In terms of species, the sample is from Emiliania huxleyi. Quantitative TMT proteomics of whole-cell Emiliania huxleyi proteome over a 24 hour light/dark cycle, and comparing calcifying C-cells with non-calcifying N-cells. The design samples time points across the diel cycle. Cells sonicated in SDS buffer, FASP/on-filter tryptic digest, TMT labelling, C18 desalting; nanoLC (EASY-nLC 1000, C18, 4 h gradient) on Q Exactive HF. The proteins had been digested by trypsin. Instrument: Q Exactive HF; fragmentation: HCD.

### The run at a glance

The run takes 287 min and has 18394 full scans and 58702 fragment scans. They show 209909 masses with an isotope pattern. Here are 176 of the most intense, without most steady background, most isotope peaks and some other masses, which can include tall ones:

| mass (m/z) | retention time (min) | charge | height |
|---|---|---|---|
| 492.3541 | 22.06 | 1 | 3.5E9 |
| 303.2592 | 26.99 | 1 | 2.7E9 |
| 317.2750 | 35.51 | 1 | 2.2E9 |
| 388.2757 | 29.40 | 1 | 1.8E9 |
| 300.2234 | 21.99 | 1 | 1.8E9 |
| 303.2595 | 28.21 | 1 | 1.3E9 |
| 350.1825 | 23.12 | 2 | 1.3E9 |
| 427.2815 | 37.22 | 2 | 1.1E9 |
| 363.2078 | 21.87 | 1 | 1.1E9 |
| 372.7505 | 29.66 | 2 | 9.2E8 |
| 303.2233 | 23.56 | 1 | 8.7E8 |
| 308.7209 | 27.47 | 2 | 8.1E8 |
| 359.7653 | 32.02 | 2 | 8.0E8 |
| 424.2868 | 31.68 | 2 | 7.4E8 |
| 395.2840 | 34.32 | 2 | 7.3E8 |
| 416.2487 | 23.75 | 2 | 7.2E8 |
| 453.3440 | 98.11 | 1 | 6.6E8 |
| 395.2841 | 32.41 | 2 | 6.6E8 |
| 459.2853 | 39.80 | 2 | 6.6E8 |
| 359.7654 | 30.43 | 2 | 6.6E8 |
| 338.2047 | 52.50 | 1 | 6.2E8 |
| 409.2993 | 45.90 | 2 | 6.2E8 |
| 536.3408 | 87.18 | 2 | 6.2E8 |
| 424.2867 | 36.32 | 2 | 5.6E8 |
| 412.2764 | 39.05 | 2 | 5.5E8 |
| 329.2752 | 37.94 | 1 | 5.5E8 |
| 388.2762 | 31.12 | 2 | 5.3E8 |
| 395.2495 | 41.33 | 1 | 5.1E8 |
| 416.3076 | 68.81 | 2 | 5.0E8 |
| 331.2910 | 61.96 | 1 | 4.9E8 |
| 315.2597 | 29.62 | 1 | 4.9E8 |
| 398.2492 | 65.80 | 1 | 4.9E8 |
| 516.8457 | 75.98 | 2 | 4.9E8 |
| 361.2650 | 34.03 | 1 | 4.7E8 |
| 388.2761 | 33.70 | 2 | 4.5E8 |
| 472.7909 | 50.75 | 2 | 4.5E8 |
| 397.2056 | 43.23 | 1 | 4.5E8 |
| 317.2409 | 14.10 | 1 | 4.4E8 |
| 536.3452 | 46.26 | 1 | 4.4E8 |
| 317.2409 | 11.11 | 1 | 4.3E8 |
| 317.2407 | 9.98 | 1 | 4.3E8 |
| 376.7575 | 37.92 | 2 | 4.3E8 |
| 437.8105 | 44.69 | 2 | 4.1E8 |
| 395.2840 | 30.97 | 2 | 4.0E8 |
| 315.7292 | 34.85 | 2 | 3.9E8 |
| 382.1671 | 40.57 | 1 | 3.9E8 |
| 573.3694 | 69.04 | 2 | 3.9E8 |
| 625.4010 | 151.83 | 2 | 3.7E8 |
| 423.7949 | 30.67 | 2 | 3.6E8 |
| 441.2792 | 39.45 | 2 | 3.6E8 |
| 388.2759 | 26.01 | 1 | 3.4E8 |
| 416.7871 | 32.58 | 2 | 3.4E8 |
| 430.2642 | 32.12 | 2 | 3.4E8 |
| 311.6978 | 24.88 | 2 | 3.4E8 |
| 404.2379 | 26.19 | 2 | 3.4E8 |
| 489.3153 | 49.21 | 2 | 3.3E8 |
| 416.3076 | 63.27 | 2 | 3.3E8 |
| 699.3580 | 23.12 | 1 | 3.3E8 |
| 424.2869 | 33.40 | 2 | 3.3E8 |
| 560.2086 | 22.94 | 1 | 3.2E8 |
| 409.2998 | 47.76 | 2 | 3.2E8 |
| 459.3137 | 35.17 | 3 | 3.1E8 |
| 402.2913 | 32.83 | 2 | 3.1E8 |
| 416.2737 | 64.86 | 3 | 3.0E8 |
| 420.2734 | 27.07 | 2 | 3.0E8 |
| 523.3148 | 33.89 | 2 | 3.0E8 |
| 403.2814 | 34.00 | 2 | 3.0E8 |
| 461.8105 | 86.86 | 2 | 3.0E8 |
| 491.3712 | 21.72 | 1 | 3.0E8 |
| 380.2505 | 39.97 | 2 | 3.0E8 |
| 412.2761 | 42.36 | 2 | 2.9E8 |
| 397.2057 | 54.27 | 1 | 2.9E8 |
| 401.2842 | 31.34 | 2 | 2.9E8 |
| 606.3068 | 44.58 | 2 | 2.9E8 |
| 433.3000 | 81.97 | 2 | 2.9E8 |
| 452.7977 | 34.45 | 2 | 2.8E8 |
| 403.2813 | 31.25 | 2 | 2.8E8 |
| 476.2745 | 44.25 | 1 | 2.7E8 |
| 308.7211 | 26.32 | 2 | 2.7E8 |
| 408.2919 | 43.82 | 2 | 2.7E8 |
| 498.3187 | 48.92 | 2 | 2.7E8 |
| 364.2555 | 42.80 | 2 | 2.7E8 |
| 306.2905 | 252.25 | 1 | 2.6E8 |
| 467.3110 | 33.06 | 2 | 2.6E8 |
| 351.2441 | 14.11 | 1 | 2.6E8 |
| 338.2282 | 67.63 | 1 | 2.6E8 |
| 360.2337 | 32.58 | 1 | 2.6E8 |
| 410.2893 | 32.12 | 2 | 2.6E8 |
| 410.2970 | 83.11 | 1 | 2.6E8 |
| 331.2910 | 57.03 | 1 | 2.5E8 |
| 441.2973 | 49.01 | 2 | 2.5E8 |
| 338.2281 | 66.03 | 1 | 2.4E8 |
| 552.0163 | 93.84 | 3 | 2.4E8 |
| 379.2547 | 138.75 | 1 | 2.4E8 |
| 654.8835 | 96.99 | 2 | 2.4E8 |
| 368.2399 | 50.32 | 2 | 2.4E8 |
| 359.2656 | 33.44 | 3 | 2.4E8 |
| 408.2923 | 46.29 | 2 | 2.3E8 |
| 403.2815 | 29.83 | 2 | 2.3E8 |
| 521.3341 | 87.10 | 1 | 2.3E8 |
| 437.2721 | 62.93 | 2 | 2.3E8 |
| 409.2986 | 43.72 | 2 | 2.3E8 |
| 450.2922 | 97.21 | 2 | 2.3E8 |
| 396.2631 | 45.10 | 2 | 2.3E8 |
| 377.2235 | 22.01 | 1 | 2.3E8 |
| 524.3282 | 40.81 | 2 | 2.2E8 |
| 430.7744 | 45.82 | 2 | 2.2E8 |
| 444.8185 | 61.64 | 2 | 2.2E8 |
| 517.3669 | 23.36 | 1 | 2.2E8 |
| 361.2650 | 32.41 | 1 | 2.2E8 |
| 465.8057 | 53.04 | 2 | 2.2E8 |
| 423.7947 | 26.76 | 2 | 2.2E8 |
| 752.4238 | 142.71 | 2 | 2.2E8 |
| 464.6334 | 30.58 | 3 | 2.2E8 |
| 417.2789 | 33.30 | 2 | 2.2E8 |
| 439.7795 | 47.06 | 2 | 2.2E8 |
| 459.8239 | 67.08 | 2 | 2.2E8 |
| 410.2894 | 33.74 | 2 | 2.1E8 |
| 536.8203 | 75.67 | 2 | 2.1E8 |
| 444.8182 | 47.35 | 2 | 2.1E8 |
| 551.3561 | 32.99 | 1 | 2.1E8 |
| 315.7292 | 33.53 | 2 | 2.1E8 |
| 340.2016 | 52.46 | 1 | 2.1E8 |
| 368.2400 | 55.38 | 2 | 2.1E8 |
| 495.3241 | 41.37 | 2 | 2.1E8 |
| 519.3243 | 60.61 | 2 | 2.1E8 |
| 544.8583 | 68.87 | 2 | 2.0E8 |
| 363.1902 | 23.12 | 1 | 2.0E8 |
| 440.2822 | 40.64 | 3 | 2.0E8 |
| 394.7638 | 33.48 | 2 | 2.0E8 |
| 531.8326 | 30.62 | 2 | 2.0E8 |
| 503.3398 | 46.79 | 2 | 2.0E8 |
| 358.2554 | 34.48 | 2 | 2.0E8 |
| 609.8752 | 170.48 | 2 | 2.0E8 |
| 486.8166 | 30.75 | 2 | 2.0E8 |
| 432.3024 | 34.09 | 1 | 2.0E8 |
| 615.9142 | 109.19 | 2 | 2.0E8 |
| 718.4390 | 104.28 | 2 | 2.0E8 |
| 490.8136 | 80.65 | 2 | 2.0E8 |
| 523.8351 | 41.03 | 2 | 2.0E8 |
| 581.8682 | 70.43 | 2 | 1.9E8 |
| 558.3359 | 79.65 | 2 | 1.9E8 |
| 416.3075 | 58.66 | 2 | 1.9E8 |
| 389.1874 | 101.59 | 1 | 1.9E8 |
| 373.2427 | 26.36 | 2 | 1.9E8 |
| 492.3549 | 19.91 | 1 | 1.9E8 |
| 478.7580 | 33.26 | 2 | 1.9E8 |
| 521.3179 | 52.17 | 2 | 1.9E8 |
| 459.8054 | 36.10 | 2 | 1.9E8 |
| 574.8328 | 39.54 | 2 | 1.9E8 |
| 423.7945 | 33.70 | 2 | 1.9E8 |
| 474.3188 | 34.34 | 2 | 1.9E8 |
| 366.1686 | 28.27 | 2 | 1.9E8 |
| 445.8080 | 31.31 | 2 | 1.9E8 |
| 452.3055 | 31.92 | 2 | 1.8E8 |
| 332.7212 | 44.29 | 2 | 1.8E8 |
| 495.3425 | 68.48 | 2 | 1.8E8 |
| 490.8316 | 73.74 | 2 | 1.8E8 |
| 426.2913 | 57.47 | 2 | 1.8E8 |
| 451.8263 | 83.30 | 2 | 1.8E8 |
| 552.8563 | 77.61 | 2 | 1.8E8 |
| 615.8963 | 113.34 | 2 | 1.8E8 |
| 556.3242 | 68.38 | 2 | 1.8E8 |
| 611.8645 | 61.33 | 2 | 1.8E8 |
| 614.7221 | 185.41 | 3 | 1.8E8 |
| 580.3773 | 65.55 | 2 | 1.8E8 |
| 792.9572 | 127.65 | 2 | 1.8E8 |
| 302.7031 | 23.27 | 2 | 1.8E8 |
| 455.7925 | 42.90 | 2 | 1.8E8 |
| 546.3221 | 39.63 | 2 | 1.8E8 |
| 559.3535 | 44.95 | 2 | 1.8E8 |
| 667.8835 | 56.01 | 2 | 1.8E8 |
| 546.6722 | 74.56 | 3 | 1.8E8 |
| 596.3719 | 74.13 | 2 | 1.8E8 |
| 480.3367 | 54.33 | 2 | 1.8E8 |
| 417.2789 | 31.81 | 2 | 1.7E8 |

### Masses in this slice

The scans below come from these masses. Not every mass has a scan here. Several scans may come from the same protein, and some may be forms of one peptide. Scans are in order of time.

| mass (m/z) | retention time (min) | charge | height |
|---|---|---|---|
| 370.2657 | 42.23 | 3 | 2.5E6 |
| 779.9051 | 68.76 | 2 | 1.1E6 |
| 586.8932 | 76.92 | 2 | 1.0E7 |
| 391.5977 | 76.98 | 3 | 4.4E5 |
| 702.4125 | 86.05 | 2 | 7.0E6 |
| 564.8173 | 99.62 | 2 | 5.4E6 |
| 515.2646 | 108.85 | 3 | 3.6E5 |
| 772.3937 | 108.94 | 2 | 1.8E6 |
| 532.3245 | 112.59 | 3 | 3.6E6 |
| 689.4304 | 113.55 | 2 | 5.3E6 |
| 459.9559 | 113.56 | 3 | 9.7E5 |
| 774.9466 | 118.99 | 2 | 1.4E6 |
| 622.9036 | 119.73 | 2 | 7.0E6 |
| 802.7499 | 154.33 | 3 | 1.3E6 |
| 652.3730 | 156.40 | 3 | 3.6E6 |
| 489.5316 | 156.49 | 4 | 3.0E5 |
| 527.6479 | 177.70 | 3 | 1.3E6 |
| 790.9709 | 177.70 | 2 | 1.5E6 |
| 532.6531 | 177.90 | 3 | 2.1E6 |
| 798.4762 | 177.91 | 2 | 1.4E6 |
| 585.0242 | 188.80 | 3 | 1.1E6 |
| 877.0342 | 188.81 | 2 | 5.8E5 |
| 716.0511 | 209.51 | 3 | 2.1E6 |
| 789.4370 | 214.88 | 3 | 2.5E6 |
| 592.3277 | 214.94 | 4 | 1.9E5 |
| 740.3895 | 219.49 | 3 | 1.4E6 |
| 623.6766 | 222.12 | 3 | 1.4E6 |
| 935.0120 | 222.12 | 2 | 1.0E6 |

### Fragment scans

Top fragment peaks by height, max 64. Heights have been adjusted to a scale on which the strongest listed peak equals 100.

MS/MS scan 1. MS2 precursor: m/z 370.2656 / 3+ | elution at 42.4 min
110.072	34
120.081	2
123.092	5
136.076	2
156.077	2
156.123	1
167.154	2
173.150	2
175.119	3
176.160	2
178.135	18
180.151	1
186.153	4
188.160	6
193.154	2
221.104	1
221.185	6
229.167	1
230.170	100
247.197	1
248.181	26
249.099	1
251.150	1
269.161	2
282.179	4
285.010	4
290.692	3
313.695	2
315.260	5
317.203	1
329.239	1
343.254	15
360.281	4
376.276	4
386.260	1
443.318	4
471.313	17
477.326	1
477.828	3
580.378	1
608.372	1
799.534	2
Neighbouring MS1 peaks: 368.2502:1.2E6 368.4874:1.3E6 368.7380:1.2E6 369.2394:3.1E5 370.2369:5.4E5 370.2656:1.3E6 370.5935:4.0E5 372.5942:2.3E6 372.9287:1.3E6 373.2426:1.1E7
Likeliest peptide: unknown

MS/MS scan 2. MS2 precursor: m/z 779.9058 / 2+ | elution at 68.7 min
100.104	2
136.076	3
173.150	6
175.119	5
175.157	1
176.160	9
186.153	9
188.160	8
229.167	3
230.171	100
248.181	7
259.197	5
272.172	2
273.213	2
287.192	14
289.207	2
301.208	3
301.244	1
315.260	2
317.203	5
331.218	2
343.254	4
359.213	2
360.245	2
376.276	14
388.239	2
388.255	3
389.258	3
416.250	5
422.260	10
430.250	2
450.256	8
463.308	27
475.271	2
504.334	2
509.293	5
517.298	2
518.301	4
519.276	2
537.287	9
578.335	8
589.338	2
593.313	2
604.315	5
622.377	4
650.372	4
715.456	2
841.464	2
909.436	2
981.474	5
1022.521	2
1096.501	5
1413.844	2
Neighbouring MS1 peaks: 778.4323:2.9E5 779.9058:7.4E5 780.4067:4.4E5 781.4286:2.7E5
Likeliest peptide: [TMT6plex]-GYSLESDDSK[TMT6plex], probability 99%
From: Flavin-containing monooxygenase (EMIHUDRAFT_413815, R1CZQ0)
Fragment ions: 136.076 [immonium Y]; 230.171 [intact tag]; 259.197 [a1]; 287.192 [b1]; 376.276 [y1]; 422.260 [a2]; 450.256 [b2]; 463.308 [y2]; 509.293 [a3]; 519.276 [b3-H2O]; 537.287 [b3]; 578.335 [y3]; 622.377 [a4]; 650.372 [b4]; 909.436 [y6]; 981.474 [b7]; 1022.521 [y7]; 1096.501 [b8]

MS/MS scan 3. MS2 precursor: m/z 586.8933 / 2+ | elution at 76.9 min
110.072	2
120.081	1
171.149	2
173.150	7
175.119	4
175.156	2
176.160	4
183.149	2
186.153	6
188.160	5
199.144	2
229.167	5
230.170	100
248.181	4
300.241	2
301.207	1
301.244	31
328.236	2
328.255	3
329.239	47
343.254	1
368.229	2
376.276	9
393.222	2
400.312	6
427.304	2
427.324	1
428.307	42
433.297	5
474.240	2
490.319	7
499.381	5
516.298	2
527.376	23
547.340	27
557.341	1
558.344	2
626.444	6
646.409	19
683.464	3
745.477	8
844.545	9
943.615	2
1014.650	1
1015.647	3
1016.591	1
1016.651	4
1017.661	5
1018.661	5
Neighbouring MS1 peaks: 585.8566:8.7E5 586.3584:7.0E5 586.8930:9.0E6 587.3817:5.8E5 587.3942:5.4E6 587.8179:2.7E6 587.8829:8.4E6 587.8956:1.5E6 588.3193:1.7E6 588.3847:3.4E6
Likeliest peptide: [TMT6plex]-VVVVGGGK[TMT6plex], probability 99%
From: Flavin-containing monooxygenase (EMIHUDRAFT_413815, R1CZQ0)
Fragment ions: 171.149 [internal-VV-CO]; 199.144 [internal-VV]; 230.170 [intact tag]; 301.244 [a1]; 329.239 [b1]; 376.276 [y1]; 400.312 [a2]; 428.307 [b2]; 433.297 [y2]; 490.319 [y3]; 499.381 [a3]; 527.376 [b3]; 547.340 [y4]; 626.444 [b4]; 646.409 [y5]; 683.464 [b5]; 745.477 [y6]; 844.545 [y7]

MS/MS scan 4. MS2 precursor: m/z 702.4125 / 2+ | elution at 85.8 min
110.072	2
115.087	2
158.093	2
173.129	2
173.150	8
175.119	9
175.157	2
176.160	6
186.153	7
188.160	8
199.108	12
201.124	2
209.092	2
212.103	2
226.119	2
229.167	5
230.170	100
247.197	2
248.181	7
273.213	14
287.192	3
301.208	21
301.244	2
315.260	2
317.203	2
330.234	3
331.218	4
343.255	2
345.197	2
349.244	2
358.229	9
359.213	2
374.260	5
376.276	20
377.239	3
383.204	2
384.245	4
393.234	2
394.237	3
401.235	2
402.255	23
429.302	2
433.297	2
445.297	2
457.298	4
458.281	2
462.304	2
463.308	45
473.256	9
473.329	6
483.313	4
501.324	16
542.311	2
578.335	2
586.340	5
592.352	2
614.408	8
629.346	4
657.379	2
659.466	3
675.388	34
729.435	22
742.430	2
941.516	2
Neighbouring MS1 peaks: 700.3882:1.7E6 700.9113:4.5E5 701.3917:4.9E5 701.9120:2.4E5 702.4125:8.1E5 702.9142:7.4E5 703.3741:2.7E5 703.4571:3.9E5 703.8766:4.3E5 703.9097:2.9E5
Likeliest peptide: no peptide assigned

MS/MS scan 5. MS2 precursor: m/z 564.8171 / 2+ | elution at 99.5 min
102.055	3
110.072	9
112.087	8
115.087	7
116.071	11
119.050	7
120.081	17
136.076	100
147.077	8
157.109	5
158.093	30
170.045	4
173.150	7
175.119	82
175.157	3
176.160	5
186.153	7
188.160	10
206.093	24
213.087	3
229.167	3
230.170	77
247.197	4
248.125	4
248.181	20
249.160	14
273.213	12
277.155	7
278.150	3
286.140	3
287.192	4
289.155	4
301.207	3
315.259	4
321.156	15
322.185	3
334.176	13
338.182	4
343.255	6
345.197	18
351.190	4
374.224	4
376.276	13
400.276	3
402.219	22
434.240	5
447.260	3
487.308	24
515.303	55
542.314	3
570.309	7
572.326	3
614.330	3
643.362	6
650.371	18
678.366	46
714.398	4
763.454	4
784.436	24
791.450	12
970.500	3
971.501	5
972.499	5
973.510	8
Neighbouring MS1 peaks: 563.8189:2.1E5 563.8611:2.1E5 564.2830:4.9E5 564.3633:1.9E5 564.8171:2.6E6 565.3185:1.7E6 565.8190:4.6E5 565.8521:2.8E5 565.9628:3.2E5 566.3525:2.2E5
Likeliest peptide: [TMT6plex]-DGLYLYR, probability 99%
From: Flavin-containing monooxygenase (EMIHUDRAFT_413815, R1CZQ0)
Fragment ions: 112.087 [immonium R-NH3]; 136.076 [immonium Y]; 157.109 [y1-H2O]; 158.093 [y1-NH3]; 175.119 [y1]; 230.170 [intact tag]; 249.160 [internal-LY-CO]; 277.155 [internal-LY]; 321.156 [y2-NH3]; 334.176 [internal-GLY]; 338.182 [y2]; 345.197 [b1]; 374.224 [a2]; 402.219 [b2]; 434.240 [y3-NH3]; 447.260 [internal-GLYL]; 487.308 [a3]; 515.303 [b3]; 614.330 [y4]; 650.371 [a4]; 678.366 [b4]; 763.454 [a5]; 784.436 [y6]; 791.450 [b5]

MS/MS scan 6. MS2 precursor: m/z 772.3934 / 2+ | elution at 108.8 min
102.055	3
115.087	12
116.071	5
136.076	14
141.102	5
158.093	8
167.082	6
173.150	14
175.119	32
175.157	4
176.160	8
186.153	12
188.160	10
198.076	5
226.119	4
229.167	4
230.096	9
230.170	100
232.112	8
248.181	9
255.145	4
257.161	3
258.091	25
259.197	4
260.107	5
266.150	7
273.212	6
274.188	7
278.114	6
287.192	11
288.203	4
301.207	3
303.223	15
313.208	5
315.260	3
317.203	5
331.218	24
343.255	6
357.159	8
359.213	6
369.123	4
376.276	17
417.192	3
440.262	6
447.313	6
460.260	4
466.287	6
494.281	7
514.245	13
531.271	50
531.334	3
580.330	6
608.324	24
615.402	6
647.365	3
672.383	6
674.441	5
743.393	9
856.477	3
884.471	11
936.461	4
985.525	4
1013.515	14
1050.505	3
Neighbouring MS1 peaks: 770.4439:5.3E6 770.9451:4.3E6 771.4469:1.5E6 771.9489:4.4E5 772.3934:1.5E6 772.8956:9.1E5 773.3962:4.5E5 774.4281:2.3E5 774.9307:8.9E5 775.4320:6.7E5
Likeliest peptide: [TMT6plex]-TYNYLEPC[Carbamidomethyl]VR, probability 99%
From: Flavin-containing monooxygenase (EMIHUDRAFT_413815, R1CZQ0)
Fragment ions: 102.055 [immonium E]; 136.076 [immonium Y]; 158.093 [y1-NH3]; 175.119 [y1]; 230.170 [intact tag]; 257.161 [y2-NH3]; 274.188 [y2]; 303.223 [a1]; 331.218 [b1]; 357.159 [internal-PC[Carbamidomethyl]V]; 417.192 [y3-NH3]; 466.287 [a2]; 494.281 [b2]; 514.245 [y4-NH3]; 531.271 [y4]; 580.330 [a3]; 608.324 [b3]; 856.477 [a5]; 884.471 [b5]; 936.461 [y7]; 985.525 [a6]; 1013.515 [b6]; 1050.505 [y8]

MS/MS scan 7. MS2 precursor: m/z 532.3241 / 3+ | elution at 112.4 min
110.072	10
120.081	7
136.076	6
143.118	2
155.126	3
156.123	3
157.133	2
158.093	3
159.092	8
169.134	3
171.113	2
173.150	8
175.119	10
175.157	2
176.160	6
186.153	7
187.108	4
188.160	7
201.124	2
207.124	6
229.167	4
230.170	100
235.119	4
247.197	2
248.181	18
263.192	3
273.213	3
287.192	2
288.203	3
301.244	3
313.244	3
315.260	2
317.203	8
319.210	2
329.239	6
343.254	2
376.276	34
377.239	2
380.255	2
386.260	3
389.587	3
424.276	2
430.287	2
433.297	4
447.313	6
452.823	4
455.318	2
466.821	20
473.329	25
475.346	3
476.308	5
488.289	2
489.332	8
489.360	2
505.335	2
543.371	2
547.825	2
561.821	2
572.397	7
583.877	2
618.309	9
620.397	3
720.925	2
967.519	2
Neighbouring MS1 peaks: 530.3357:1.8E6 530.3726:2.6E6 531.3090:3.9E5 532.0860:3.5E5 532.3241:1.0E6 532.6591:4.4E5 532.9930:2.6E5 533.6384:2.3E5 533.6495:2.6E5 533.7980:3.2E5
Likeliest peptide: [TMT6plex]-SWDK[TMT6plex]FPK[TMT6plex], probability 98%
From: Flavin-containing monooxygenase (EMIHUDRAFT_413815, R1CZQ0)
Fragment ions: 120.081 [immonium F]; 159.092 [immonium W]; 230.170 [intact tag]; 317.203 [b1]; 376.276 [y1]; 455.318 [y2-H2O]; 473.329 [y2]; 488.289 [b4 2+]; 489.332 [y4 2+]; 561.821 [b5 2+]; 618.309 [b3]; 620.397 [y3]

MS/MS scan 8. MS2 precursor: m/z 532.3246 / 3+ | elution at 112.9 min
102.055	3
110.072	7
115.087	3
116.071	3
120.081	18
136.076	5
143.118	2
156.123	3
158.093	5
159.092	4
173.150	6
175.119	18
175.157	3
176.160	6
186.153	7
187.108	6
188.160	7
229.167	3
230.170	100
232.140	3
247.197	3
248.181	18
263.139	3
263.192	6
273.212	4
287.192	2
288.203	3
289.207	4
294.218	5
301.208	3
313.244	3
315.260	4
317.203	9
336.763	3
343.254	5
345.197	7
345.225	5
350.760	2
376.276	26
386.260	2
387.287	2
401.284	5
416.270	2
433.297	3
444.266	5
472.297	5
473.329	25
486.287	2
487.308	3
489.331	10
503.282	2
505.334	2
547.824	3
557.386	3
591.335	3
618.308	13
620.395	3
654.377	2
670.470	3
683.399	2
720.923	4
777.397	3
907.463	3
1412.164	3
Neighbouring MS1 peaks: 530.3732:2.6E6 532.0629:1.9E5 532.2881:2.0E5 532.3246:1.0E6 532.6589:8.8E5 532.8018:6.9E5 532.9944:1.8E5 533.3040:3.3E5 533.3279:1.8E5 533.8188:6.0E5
The same precursor as scan 7. The peaks in common include scan 7's b1, b3, y1, y2, y3 and y4 2+.
Likeliest peptide: [TMT6plex]-SWDK[TMT6plex]FPK[TMT6plex], probability 99%
From: Flavin-containing monooxygenase (EMIHUDRAFT_413815, R1CZQ0)
Fragment ions: 120.081 [immonium F]; 159.092 [immonium W]; 230.170 [intact tag]; 289.207 [a1]; 317.203 [b1]; 376.276 [y1]; 473.329 [y2]; 489.331 [y4 2+]; 503.282 [b2]; 618.308 [b3]; 620.395 [y3]

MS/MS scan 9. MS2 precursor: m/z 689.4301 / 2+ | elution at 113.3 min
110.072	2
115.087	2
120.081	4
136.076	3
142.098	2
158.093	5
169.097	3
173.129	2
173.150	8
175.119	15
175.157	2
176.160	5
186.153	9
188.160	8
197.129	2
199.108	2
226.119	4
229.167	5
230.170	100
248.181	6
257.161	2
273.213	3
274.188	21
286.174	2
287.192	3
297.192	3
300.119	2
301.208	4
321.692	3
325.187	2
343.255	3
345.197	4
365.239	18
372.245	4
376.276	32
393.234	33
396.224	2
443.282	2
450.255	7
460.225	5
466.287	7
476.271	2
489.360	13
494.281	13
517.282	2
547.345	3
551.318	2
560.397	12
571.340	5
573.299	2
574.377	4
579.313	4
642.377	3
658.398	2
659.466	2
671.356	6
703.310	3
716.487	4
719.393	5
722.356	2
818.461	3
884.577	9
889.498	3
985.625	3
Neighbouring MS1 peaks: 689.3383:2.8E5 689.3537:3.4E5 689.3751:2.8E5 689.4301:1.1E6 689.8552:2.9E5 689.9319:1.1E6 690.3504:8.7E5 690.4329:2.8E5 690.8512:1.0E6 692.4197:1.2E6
Likeliest peptide: [TMT6plex]-YTPAGVALK[TMT6plex], probability 99%
From: Flavin-containing monooxygenase (EMIHUDRAFT_413815, R1CZQ0)
Fragment ions: 136.076 [immonium Y]; 226.119 [internal-PAG]; 230.170 [intact tag]; 325.187 [internal-PAGV]; 365.239 [a1]; 376.276 [y1]; 393.234 [b1]; 396.224 [internal-PAGVA]; 466.287 [a2]; 476.271 [b2-H2O]; 489.360 [y2]; 494.281 [b2]; 560.397 [y3]; 659.466 [y4]; 716.487 [y5]; 719.393 [b5]; 818.461 [b6]; 884.577 [y7]; 889.498 [b7]; 985.625 [y8]

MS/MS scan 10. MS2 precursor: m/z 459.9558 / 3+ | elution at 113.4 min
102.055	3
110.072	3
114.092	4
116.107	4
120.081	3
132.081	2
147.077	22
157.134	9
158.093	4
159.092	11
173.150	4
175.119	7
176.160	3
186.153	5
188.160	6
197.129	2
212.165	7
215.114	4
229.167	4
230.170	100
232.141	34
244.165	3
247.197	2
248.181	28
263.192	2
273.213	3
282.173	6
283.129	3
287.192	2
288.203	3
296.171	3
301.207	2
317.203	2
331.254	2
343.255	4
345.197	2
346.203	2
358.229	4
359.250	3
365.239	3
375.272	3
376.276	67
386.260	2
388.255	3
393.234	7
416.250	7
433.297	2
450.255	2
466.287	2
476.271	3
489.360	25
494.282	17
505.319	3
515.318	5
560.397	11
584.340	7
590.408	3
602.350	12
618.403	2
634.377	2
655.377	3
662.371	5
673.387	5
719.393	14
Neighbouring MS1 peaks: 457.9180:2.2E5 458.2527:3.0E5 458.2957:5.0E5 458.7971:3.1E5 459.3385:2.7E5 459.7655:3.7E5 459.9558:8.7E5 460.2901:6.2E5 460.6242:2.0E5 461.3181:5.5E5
The same neutral mass as scan 9, at another charge and at about the same time. Recurring here: that scan's b1, b2, b5, y1, y2 and y3.
Likeliest peptide: [TMT6plex]-YTPAGVALK[TMT6plex], probability 99%
From: Flavin-containing monooxygenase (EMIHUDRAFT_413815, R1CZQ0)
Fragment ions: 230.170 [intact tag]; 359.250 [y1-NH3]; 365.239 [a1]; 376.276 [y1]; 393.234 [b1]; 466.287 [a2]; 476.271 [b2-H2O]; 489.360 [y2]; 494.282 [b2]; 560.397 [y3]; 634.377 [a4]; 662.371 [b4]; 719.393 [b5]

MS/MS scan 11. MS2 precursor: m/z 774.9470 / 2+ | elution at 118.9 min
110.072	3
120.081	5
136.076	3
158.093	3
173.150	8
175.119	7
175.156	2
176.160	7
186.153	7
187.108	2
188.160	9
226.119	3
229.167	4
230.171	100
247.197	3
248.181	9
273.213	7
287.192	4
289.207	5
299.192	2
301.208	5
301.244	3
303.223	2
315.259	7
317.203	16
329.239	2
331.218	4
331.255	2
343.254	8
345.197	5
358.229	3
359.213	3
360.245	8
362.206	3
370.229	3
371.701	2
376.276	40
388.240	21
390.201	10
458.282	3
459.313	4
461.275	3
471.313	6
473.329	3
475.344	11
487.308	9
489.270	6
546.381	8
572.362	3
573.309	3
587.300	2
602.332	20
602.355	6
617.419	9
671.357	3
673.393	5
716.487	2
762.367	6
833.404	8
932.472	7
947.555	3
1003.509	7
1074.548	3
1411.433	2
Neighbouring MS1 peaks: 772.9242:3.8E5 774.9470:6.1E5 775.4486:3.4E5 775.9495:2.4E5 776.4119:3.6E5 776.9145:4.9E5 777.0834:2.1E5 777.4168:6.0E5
Likeliest peptide: [TMT6plex]-SAVDC[Carbamidomethyl]AVAAVK[TMT6plex], probability 99%
From: Flavin-containing monooxygenase (EMIHUDRAFT_413815, R1CZQ0)
Fragment ions: 230.171 [intact tag]; 289.207 [a1]; 317.203 [b1]; 360.245 [a2]; 370.229 [b2-H2O]; 376.276 [y1]; 388.240 [b2]; 459.313 [a3]; 475.344 [y2]; 487.308 [b3]; 546.381 [y3]; 602.332 [b4]; 617.419 [y4]; 716.487 [y5]; 762.367 [b5]; 833.404 [b6]; 932.472 [b7]; 947.555 [y7]; 1003.509 [b8]; 1074.548 [b9]

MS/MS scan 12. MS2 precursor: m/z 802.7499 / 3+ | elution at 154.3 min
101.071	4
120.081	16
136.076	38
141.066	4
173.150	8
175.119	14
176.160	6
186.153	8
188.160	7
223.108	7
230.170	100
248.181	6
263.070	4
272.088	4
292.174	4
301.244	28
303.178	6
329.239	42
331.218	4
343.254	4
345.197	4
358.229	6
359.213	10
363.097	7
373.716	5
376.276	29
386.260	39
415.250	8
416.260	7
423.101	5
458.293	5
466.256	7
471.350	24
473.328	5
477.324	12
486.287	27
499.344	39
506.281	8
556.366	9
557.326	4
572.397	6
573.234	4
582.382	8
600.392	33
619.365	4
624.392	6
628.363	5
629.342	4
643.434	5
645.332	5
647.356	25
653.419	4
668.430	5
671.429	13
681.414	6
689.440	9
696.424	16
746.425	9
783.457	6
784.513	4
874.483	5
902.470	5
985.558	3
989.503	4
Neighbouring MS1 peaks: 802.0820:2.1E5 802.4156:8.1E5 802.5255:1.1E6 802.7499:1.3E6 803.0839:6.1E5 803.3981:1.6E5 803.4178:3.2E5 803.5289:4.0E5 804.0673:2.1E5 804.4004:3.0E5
Likeliest peptide: [TMT6plex]-QGAPISC[Carbamidomethyl]DM[Oxidation]VVYGTGFTK[TMT6plex] isolated at M+1, probability 99%
From: Flavin-containing monooxygenase (EMIHUDRAFT_413815, R1CZQ0)
Fragment ions: 101.071 [immonium Q]; 120.081 [immonium F]; 136.076 [immonium Y]; 230.170 [intact tag]; 358.229 [b1]; 363.097 [internal-SC[Carbamidomethyl]D]; 376.276 [y1]; 415.250 [b2]; 423.101 [internal-C[Carbamidomethyl]DM[Oxidation]]; 458.293 [a3]; 477.324 [y2]; 486.287 [b3]; 573.234 [internal-PISC[Carbamidomethyl]D]; 624.392 [y3]; 668.430 [a5]; 681.414 [y4]; 696.424 [b5]; 783.457 [b6]

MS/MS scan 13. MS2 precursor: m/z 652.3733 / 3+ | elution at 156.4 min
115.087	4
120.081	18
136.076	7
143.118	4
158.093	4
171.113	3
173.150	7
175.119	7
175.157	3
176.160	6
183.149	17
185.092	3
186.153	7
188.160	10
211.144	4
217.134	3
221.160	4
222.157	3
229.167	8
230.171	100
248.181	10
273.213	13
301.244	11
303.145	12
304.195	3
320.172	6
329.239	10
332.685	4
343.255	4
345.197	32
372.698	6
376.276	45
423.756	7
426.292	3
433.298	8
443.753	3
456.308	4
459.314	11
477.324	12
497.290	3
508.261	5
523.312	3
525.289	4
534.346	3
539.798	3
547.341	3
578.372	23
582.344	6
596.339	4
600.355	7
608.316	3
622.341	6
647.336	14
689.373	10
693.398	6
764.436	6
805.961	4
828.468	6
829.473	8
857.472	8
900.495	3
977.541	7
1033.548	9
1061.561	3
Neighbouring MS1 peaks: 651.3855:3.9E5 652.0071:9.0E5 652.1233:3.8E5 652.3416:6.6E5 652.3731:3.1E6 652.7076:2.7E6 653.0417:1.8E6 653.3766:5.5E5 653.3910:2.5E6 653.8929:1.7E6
Likeliest peptide: [TMT6plex]-DYRPIFGLADTTK[TMT6plex], probability 99%
From: Flavin-containing monooxygenase (EMIHUDRAFT_413815, R1CZQ0)
Fragment ions: 120.081 [immonium F]; 136.076 [immonium Y]; 230.171 [intact tag]; 332.685 [b3 2+]; 345.197 [b1]; 372.698 [b4-NH3 2+]; 376.276 [y1]; 459.314 [y2-H2O]; 477.324 [y2]; 508.261 [b2]; 539.798 [b7 2+]; 578.372 [y3]; 596.339 [b8 2+]; 647.336 [b3-NH3]; 689.373 [b10 2+]; 693.398 [y4]; 764.436 [y5]; 805.961 [y12 2+]; 857.472 [b5-NH3]; 1061.561 [b7-NH3]

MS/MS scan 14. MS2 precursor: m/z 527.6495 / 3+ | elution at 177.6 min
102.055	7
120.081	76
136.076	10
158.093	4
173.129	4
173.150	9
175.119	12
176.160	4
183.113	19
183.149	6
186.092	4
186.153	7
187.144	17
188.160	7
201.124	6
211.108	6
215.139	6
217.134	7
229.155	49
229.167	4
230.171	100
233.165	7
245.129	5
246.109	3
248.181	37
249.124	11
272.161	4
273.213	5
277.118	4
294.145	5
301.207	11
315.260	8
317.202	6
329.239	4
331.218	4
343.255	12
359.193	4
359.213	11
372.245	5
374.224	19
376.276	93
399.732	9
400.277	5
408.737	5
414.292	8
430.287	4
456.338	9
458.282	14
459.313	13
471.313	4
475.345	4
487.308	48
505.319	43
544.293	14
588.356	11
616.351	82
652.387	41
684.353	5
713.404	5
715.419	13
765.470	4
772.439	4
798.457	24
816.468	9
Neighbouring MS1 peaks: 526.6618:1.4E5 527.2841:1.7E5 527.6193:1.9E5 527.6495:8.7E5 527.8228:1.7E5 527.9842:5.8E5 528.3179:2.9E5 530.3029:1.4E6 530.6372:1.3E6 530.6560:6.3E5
Likeliest peptide: [TMT6plex]-SGLEVTIFEK[TMT6plex], probability 99%
From: Flavin-containing monooxygenase (EMIHUDRAFT_413815, R1CZQ0)
Fragment ions: 102.055 [immonium E]; 120.081 [immonium F]; 173.129 [internal-VT-CO]; 183.113 [internal-VT-H2O]; 187.144 [internal-TI-CO]; 201.124 [internal-VT]; 215.139 [internal-TI]; 230.171 [intact tag]; 249.124 [internal-FE-CO]; 277.118 [internal-FE]; 317.202 [b1]; 374.224 [b2]; 376.276 [y1]; 459.313 [a3]; 487.308 [b3]; 505.319 [y2]; 588.356 [a4]; 616.351 [b4]; 652.387 [y3]; 715.419 [b5]; 765.470 [y4]; 798.457 [b6-H2O]; 816.468 [b6]

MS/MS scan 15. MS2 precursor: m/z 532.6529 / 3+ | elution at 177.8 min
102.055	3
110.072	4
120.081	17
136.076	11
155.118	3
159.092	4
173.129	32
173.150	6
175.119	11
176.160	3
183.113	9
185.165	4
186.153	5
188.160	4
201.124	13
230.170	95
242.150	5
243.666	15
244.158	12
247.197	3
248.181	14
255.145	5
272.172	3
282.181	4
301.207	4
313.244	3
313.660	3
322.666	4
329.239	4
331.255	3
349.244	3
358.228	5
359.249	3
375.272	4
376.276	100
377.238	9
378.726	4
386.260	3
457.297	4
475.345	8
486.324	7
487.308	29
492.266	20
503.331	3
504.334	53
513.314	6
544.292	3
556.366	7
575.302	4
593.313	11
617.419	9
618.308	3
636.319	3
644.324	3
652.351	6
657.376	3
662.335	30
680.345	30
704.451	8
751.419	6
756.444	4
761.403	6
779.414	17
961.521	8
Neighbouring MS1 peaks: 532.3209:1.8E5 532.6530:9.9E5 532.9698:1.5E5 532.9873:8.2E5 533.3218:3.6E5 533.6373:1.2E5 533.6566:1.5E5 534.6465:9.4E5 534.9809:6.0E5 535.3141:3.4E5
Likeliest peptide: [TMT6plex]-FDTSVLSLQK[TMT6plex], probability 99%
From: Flavin-containing monooxygenase (EMIHUDRAFT_413815, R1CZQ0)
Fragment ions: 120.081 [immonium F]; 173.129 [internal-LS-CO]; 183.113 [internal-LS-H2O]; 201.124 [internal-LS]; 230.170 [intact tag]; 242.150 [internal-LQ]; 244.158 [y2-NH3 2+]; 349.244 [a1]; 359.249 [y1-NH3]; 376.276 [y1]; 377.238 [b1]; 486.324 [y2-H2O]; 487.308 [y2-NH3]; 492.266 [b2]; 504.334 [y2]; 575.302 [b3-H2O]; 593.313 [b3]; 617.419 [y3]; 652.351 [a4]; 662.335 [b4-H2O]; 680.345 [b4]; 704.451 [y4]; 751.419 [a5]; 761.403 [b5-H2O]; 779.414 [b5]; 961.521 [b7-H2O]

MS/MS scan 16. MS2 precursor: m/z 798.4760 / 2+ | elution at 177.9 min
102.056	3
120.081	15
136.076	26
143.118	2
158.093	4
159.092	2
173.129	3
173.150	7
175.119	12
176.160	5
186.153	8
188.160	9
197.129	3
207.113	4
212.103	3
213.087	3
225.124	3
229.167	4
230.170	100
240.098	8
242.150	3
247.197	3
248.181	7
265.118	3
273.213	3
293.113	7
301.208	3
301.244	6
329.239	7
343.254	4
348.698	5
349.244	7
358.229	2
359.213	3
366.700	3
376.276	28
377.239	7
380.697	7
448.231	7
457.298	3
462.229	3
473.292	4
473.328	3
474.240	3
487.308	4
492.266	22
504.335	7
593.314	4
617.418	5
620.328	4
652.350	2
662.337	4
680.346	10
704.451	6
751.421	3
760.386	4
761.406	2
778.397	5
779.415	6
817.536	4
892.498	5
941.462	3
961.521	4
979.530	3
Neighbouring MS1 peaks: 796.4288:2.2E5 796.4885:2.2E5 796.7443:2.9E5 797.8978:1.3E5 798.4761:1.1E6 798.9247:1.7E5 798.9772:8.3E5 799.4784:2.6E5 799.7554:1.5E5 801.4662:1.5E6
The same neutral mass as scan 15, in a different charge state and at about the same time. Shared peaks include that scan's b2, b3, b4, b5, y1, y2, y3 and y4.
Likeliest peptide: [TMT6plex]-FDTSVLSLQK[TMT6plex], probability 99%
From: Flavin-containing monooxygenase (EMIHUDRAFT_413815, R1CZQ0)
Fragment ions: 120.081 [immonium F]; 230.170 [intact tag]; 349.244 [a1]; 376.276 [y1]; 377.239 [b1]; 487.308 [y2-NH3]; 492.266 [b2]; 504.335 [y2]; 593.314 [b3]; 617.418 [y3]; 652.350 [a4]; 662.337 [b4-H2O]; 680.346 [b4]; 704.451 [y4]; 751.421 [a5]; 761.406 [b5-H2O]; 779.415 [b5]; 817.536 [y5]; 892.498 [b6]; 961.521 [b7-H2O]; 979.530 [b7]

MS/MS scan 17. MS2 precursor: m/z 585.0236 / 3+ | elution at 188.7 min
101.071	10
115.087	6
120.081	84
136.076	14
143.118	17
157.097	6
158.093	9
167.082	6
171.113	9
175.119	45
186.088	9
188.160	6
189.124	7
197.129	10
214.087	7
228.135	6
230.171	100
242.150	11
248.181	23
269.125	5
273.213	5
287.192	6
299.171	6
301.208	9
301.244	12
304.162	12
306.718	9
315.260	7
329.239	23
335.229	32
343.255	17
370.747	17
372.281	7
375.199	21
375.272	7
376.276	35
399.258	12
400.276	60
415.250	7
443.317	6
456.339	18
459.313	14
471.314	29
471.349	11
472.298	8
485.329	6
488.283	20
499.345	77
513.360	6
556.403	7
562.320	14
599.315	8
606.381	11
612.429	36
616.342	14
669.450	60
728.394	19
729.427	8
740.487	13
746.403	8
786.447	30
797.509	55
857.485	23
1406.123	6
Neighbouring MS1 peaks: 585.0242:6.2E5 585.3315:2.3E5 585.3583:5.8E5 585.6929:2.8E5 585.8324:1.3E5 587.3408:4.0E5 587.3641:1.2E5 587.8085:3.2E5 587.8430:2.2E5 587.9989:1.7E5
Likeliest peptide: [TMT6plex]-VAVIGAGVAGLQLAER, probability 99%
From: Flavin-containing monooxygenase (EMIHUDRAFT_413815, R1CZQ0)
Fragment ions: 101.071 [immonium Q]; 143.118 [internal-AV-CO]; 157.097 [internal-GV]; 158.093 [y1-NH3]; 171.113 [internal-AV]; 175.119 [y1]; 186.088 [internal-GAG]; 228.135 [internal-AGV]; 230.171 [intact tag]; 242.150 [internal-LQ]; 299.171 [internal-GLQ]; 301.244 [a1]; 304.162 [y2]; 329.239 [b1]; 372.281 [a2]; 375.199 [y3]; 400.276 [b2]; 471.349 [a3]; 488.283 [y4]; 499.345 [b3]; 562.320 [y12-H2O 2+]; 599.315 [y5-NH3]; 612.429 [b4]; 616.342 [y5]; 669.450 [b5]; 729.427 [y6]; 740.487 [b6]; 786.447 [y7]; 797.509 [b7]; 857.485 [y8]

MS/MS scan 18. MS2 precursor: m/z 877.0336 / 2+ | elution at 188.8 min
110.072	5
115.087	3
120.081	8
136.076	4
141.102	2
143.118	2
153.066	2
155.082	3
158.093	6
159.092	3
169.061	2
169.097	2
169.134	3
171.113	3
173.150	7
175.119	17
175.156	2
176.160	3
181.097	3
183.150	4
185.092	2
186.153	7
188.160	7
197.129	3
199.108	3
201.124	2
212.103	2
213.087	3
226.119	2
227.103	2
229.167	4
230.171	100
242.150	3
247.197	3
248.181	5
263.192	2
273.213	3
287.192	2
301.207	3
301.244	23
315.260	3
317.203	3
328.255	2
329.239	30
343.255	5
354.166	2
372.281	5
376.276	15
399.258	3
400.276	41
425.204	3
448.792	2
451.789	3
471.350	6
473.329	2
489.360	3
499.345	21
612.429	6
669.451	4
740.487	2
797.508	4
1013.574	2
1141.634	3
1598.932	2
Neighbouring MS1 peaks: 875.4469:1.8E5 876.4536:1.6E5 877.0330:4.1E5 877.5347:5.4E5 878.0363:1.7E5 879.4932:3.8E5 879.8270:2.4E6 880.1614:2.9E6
The same neutral mass as scan 17, in a different charge state and at about the same time. Recurring here: scan 17's b1, b2, b3, b4, b5, b6, b7 and y1.
Likeliest peptide: [TMT6plex]-VAVIGAGVAGLQLAER, probability 99%
From: Flavin-containing monooxygenase (EMIHUDRAFT_413815, R1CZQ0)
Fragment ions: 158.093 [y1-NH3]; 175.119 [y1]; 230.171 [intact tag]; 242.150 [internal-IGA]; 301.244 [a1]; 329.239 [b1]; 372.281 [a2]; 400.276 [b2]; 471.350 [a3]; 499.345 [b3]; 612.429 [b4]; 669.451 [b5]; 740.487 [b6]; 797.508 [b7]; 1013.574 [y10]; 1141.634 [y12]

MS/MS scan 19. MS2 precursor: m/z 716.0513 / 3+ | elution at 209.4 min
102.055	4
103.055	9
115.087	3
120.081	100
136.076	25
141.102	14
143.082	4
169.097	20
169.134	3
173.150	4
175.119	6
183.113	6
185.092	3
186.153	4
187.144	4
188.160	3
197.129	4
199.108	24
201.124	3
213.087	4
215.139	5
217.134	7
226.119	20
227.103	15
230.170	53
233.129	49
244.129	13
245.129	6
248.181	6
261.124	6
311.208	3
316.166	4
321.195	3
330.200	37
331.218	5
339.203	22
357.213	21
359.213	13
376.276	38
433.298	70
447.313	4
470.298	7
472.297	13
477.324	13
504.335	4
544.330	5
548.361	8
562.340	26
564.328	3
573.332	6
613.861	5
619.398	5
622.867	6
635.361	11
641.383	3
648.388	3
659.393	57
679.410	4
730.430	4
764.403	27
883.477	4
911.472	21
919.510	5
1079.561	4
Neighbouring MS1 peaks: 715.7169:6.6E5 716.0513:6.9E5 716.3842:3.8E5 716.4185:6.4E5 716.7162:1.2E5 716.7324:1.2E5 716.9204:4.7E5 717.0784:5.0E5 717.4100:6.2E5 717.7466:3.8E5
Likeliest peptide: [TMT6plex]-ELYEFPAFPYPEGK[TMT6plex] isolated at M+1, probability 99%
From: Flavin-containing monooxygenase (EMIHUDRAFT_413815, R1CZQ0)
Fragment ions: 102.055 [immonium E]; 120.081 [immonium F]; 136.076 [immonium Y]; 141.102 [internal-PA-CO]; 169.097 [internal-PA]; 199.108 [internal-PE-CO]; 217.134 [internal-FP-CO]; 227.103 [internal-PE]; 230.170 [intact tag]; 233.129 [internal-PY-CO]; 245.129 [internal-FP]; 261.124 [internal-PY]; 316.166 [internal-FPA]; 321.195 [y4-H2O 2+]; 330.200 [y4 2+]; 331.218 [a1]; 359.213 [b1]; 376.276 [y1]; 433.298 [y2]; 472.297 [b2]; 544.330 [y3-H2O]; 562.340 [y3]; 635.361 [b3]; 641.383 [y4-H2O]; 659.393 [y4]; 764.403 [b4]; 883.477 [a5]; 911.472 [b5]; 919.510 [y6]; 1079.561 [b7]

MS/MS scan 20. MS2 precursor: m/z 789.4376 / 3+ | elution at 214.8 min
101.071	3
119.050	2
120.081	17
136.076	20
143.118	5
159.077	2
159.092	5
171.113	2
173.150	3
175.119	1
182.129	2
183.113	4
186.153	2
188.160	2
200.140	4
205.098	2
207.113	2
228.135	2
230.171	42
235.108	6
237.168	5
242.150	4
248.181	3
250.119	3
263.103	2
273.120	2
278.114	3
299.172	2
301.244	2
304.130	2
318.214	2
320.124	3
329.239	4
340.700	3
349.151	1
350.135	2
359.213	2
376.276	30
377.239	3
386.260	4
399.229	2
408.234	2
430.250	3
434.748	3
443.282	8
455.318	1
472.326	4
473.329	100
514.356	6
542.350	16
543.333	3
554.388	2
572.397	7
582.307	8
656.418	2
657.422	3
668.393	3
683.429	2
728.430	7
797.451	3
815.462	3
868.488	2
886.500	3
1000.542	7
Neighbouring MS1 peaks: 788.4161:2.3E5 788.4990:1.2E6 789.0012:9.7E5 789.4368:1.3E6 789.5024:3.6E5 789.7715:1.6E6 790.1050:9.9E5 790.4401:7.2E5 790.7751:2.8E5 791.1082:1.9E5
Likeliest peptide: [TMT6plex]-VGGVWSANYADFGLQVPK[TMT6plex], probability 99%
From: Flavin-containing monooxygenase (EMIHUDRAFT_413815, R1CZQ0)
Fragment ions: 101.071 [immonium Q]; 120.081 [immonium F]; 136.076 [immonium Y]; 143.118 [internal-GL-CO]; 159.077 [internal-SA]; 159.092 [immonium W]; 171.113 [internal-GL]; 200.140 [internal-QV-CO]; 205.098 [internal-FG]; 207.113 [internal-YA-CO]; 228.135 [internal-QV]; 230.171 [intact tag]; 235.108 [internal-YA]; 237.168 [y2 2+]; 242.150 [internal-LQ]; 250.119 [internal-NY-CO]; 263.103 [internal-DF]; 273.120 [internal-SAN]; 278.114 [internal-NY]; 299.172 [internal-GLQ]; 301.244 [a1]; 320.124 [internal-DFG]; 329.239 [b1]; 349.151 [internal-ANY]; 350.135 [internal-YAD]; 376.276 [y1]; 386.260 [b2]; 443.282 [b3]; 455.318 [y2-H2O]; 473.329 [y2]; 514.356 [a4]; 542.350 [b4]; 554.388 [y3-H2O]; 572.397 [y3]; 683.429 [y4-NH3]; 728.430 [b5]; 797.451 [b6-H2O]; 815.462 [b6]; 868.488 [b7-H2O]; 886.500 [b7]; 1000.542 [b8]

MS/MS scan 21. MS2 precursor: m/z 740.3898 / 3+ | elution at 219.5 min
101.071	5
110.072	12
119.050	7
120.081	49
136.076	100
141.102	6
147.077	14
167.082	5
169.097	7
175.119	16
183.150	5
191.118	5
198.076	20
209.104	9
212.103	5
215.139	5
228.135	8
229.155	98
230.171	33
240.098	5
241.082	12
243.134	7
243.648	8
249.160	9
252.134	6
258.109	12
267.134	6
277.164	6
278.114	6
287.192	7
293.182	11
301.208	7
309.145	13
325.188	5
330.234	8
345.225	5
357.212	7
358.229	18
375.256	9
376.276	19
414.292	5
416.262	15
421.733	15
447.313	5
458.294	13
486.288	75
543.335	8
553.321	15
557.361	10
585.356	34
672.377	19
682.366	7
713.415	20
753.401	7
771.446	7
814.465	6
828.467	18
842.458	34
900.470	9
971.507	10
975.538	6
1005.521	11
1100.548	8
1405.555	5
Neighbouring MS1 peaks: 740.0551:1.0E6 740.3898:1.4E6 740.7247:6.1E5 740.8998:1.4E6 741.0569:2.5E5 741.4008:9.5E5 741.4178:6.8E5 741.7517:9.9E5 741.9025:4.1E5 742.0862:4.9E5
Likeliest peptide: [TMT6plex]-GAQVQEYIEAFAEHAGLR isolated at M+1, probability 99%
From: Flavin-containing monooxygenase (EMIHUDRAFT_413815, R1CZQ0)
Fragment ions: 101.071 [immonium Q]; 110.072 [immonium H]; 120.081 [immonium F]; 136.076 [immonium Y]; 175.119 [y1]; 209.104 [internal-HA]; 215.139 [internal-IE-CO]; 228.135 [internal-QV]; 230.171 [intact tag]; 240.098 [internal-QE-H2O]; 243.134 [internal-IE]; 258.109 [internal-QE]; 277.164 [y5 2+]; 287.192 [b1]; 330.234 [a2]; 345.225 [y3]; 358.229 [b2]; 416.262 [y4]; 458.294 [a3]; 486.288 [b3]; 553.321 [y5]; 557.361 [a4]; 585.356 [b4]; 682.366 [y6]; 713.415 [b5]; 753.401 [y7]; 814.465 [a6]; 842.458 [b6]; 900.470 [y8]; 971.507 [y9]; 1005.521 [b7]; 1100.548 [y10]

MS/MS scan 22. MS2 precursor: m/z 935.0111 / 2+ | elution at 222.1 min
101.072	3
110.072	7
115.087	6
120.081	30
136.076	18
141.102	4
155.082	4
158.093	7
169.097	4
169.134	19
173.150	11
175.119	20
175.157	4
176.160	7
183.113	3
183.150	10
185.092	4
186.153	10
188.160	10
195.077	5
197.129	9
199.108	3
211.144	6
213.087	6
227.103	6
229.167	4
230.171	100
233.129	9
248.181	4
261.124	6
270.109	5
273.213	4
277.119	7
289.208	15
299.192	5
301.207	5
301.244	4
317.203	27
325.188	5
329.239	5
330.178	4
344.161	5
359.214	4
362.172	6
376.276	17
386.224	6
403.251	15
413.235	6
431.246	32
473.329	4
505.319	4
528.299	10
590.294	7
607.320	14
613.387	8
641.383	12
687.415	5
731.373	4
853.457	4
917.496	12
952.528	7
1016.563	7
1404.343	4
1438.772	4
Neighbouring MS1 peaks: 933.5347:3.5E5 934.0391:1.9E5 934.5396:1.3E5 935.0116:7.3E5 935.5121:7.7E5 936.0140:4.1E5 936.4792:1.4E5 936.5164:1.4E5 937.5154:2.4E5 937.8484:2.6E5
Likeliest peptide: [TMT6plex]-SNPLFEVFVPYTAR, probability 99%
From: Flavin-containing monooxygenase (EMIHUDRAFT_413815, R1CZQ0)
Fragment ions: 120.081 [immonium F]; 136.076 [immonium Y]; 158.093 [y1-NH3]; 169.134 [internal-VP-CO]; 175.119 [y1]; 183.150 [internal-PL-CO]; 197.129 [internal-VP]; 211.144 [internal-PL]; 230.171 [intact tag]; 233.129 [internal-PY-CO]; 261.124 [internal-PY]; 277.119 [internal-FE]; 289.208 [a1]; 317.203 [b1]; 325.188 [internal-NPL]; 330.178 [y3-NH3]; 344.161 [internal-PYT-H2O]; 362.172 [internal-PYT]; 403.251 [a2]; 413.235 [b2-H2O]; 431.246 [b2]; 528.299 [b3]; 590.294 [y5-NH3]; 607.320 [y5]; 613.387 [a4]; 641.383 [b4]; 853.457 [y7]; 917.496 [b6]; 952.528 [y8]; 1016.563 [b7]; 1438.772 [y12]

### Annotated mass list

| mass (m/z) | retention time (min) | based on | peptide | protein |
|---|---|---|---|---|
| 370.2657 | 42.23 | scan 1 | no label | - |
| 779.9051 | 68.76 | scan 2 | [TMT6plex]-GYSLESDDSK[TMT6plex] | Flavin-containing monooxygenase (R1CZQ0) |
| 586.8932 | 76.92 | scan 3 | [TMT6plex]-VVVVGGGK[TMT6plex] | Flavin-containing monooxygenase (R1CZQ0) |
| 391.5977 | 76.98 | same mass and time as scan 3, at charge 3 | [TMT6plex]-VVVVGGGK[TMT6plex] | Flavin-containing monooxygenase (R1CZQ0) |
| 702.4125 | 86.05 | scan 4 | no label | - |
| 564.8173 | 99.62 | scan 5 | [TMT6plex]-DGLYLYR | Flavin-containing monooxygenase (R1CZQ0) |
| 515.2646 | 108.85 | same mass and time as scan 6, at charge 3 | [TMT6plex]-TYNYLEPC[Carbamidomethyl]VR | Flavin-containing monooxygenase (R1CZQ0) |
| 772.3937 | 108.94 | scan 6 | [TMT6plex]-TYNYLEPC[Carbamidomethyl]VR | Flavin-containing monooxygenase (R1CZQ0) |
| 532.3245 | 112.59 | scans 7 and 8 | [TMT6plex]-SWDK[TMT6plex]FPK[TMT6plex] | Flavin-containing monooxygenase (R1CZQ0) |
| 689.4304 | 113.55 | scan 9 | [TMT6plex]-YTPAGVALK[TMT6plex] | Flavin-containing monooxygenase (R1CZQ0) |
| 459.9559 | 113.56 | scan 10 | [TMT6plex]-YTPAGVALK[TMT6plex] | Flavin-containing monooxygenase (R1CZQ0) |
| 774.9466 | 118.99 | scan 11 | [TMT6plex]-SAVDC[Carbamidomethyl]AVAAVK[TMT6plex] | Flavin-containing monooxygenase (R1CZQ0) |
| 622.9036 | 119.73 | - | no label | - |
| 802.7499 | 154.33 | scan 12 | [TMT6plex]-QGAPISC[Carbamidomethyl]DM[Oxidation]VVYGTGFTK[TMT6plex] isolated at M+1 | Flavin-containing monooxygenase (R1CZQ0) |
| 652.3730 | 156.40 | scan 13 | [TMT6plex]-DYRPIFGLADTTK[TMT6plex] | Flavin-containing monooxygenase (R1CZQ0) |
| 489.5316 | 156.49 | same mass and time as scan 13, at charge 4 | [TMT6plex]-DYRPIFGLADTTK[TMT6plex] | Flavin-containing monooxygenase (R1CZQ0) |
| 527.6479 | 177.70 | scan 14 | [TMT6plex]-SGLEVTIFEK[TMT6plex] | Flavin-containing monooxygenase (R1CZQ0) |
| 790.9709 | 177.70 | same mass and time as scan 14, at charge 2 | [TMT6plex]-SGLEVTIFEK[TMT6plex] | Flavin-containing monooxygenase (R1CZQ0) |
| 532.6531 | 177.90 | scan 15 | [TMT6plex]-FDTSVLSLQK[TMT6plex] | Flavin-containing monooxygenase (R1CZQ0) |
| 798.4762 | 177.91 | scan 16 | [TMT6plex]-FDTSVLSLQK[TMT6plex] | Flavin-containing monooxygenase (R1CZQ0) |
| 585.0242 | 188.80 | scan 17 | [TMT6plex]-VAVIGAGVAGLQLAER | Flavin-containing monooxygenase (R1CZQ0) |
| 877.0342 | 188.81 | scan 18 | [TMT6plex]-VAVIGAGVAGLQLAER | Flavin-containing monooxygenase (R1CZQ0) |
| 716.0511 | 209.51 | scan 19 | [TMT6plex]-ELYEFPAFPYPEGK[TMT6plex] isolated at M+1 | Flavin-containing monooxygenase (R1CZQ0) |
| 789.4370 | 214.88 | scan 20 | [TMT6plex]-VGGVWSANYADFGLQVPK[TMT6plex] | Flavin-containing monooxygenase (R1CZQ0) |
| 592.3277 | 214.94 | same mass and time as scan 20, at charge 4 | [TMT6plex]-VGGVWSANYADFGLQVPK[TMT6plex] | Flavin-containing monooxygenase (R1CZQ0) |
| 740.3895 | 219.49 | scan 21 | [TMT6plex]-GAQVQEYIEAFAEHAGLR isolated at M+1 | Flavin-containing monooxygenase (R1CZQ0) |
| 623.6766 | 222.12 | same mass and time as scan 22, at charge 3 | [TMT6plex]-SNPLFEVFVPYTAR | Flavin-containing monooxygenase (R1CZQ0) |
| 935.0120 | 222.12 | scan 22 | [TMT6plex]-SNPLFEVFVPYTAR | Flavin-containing monooxygenase (R1CZQ0) |

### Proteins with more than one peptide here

- Scans 2, 3, 5, 6, 7, 8, 9, 10, 11, 12, 13, 14, 15, 16, 17, 18, 19, 20, 21 and 22: 16 peptides of Flavin-containing monooxygenase (EMIHUDRAFT_413815, R1CZQ0). These scans cover residues 2-11, 21-36, 41-50, 54-110, 115-124, 194-212, 334-370, 378-384 and 481-507 of its 536 residues.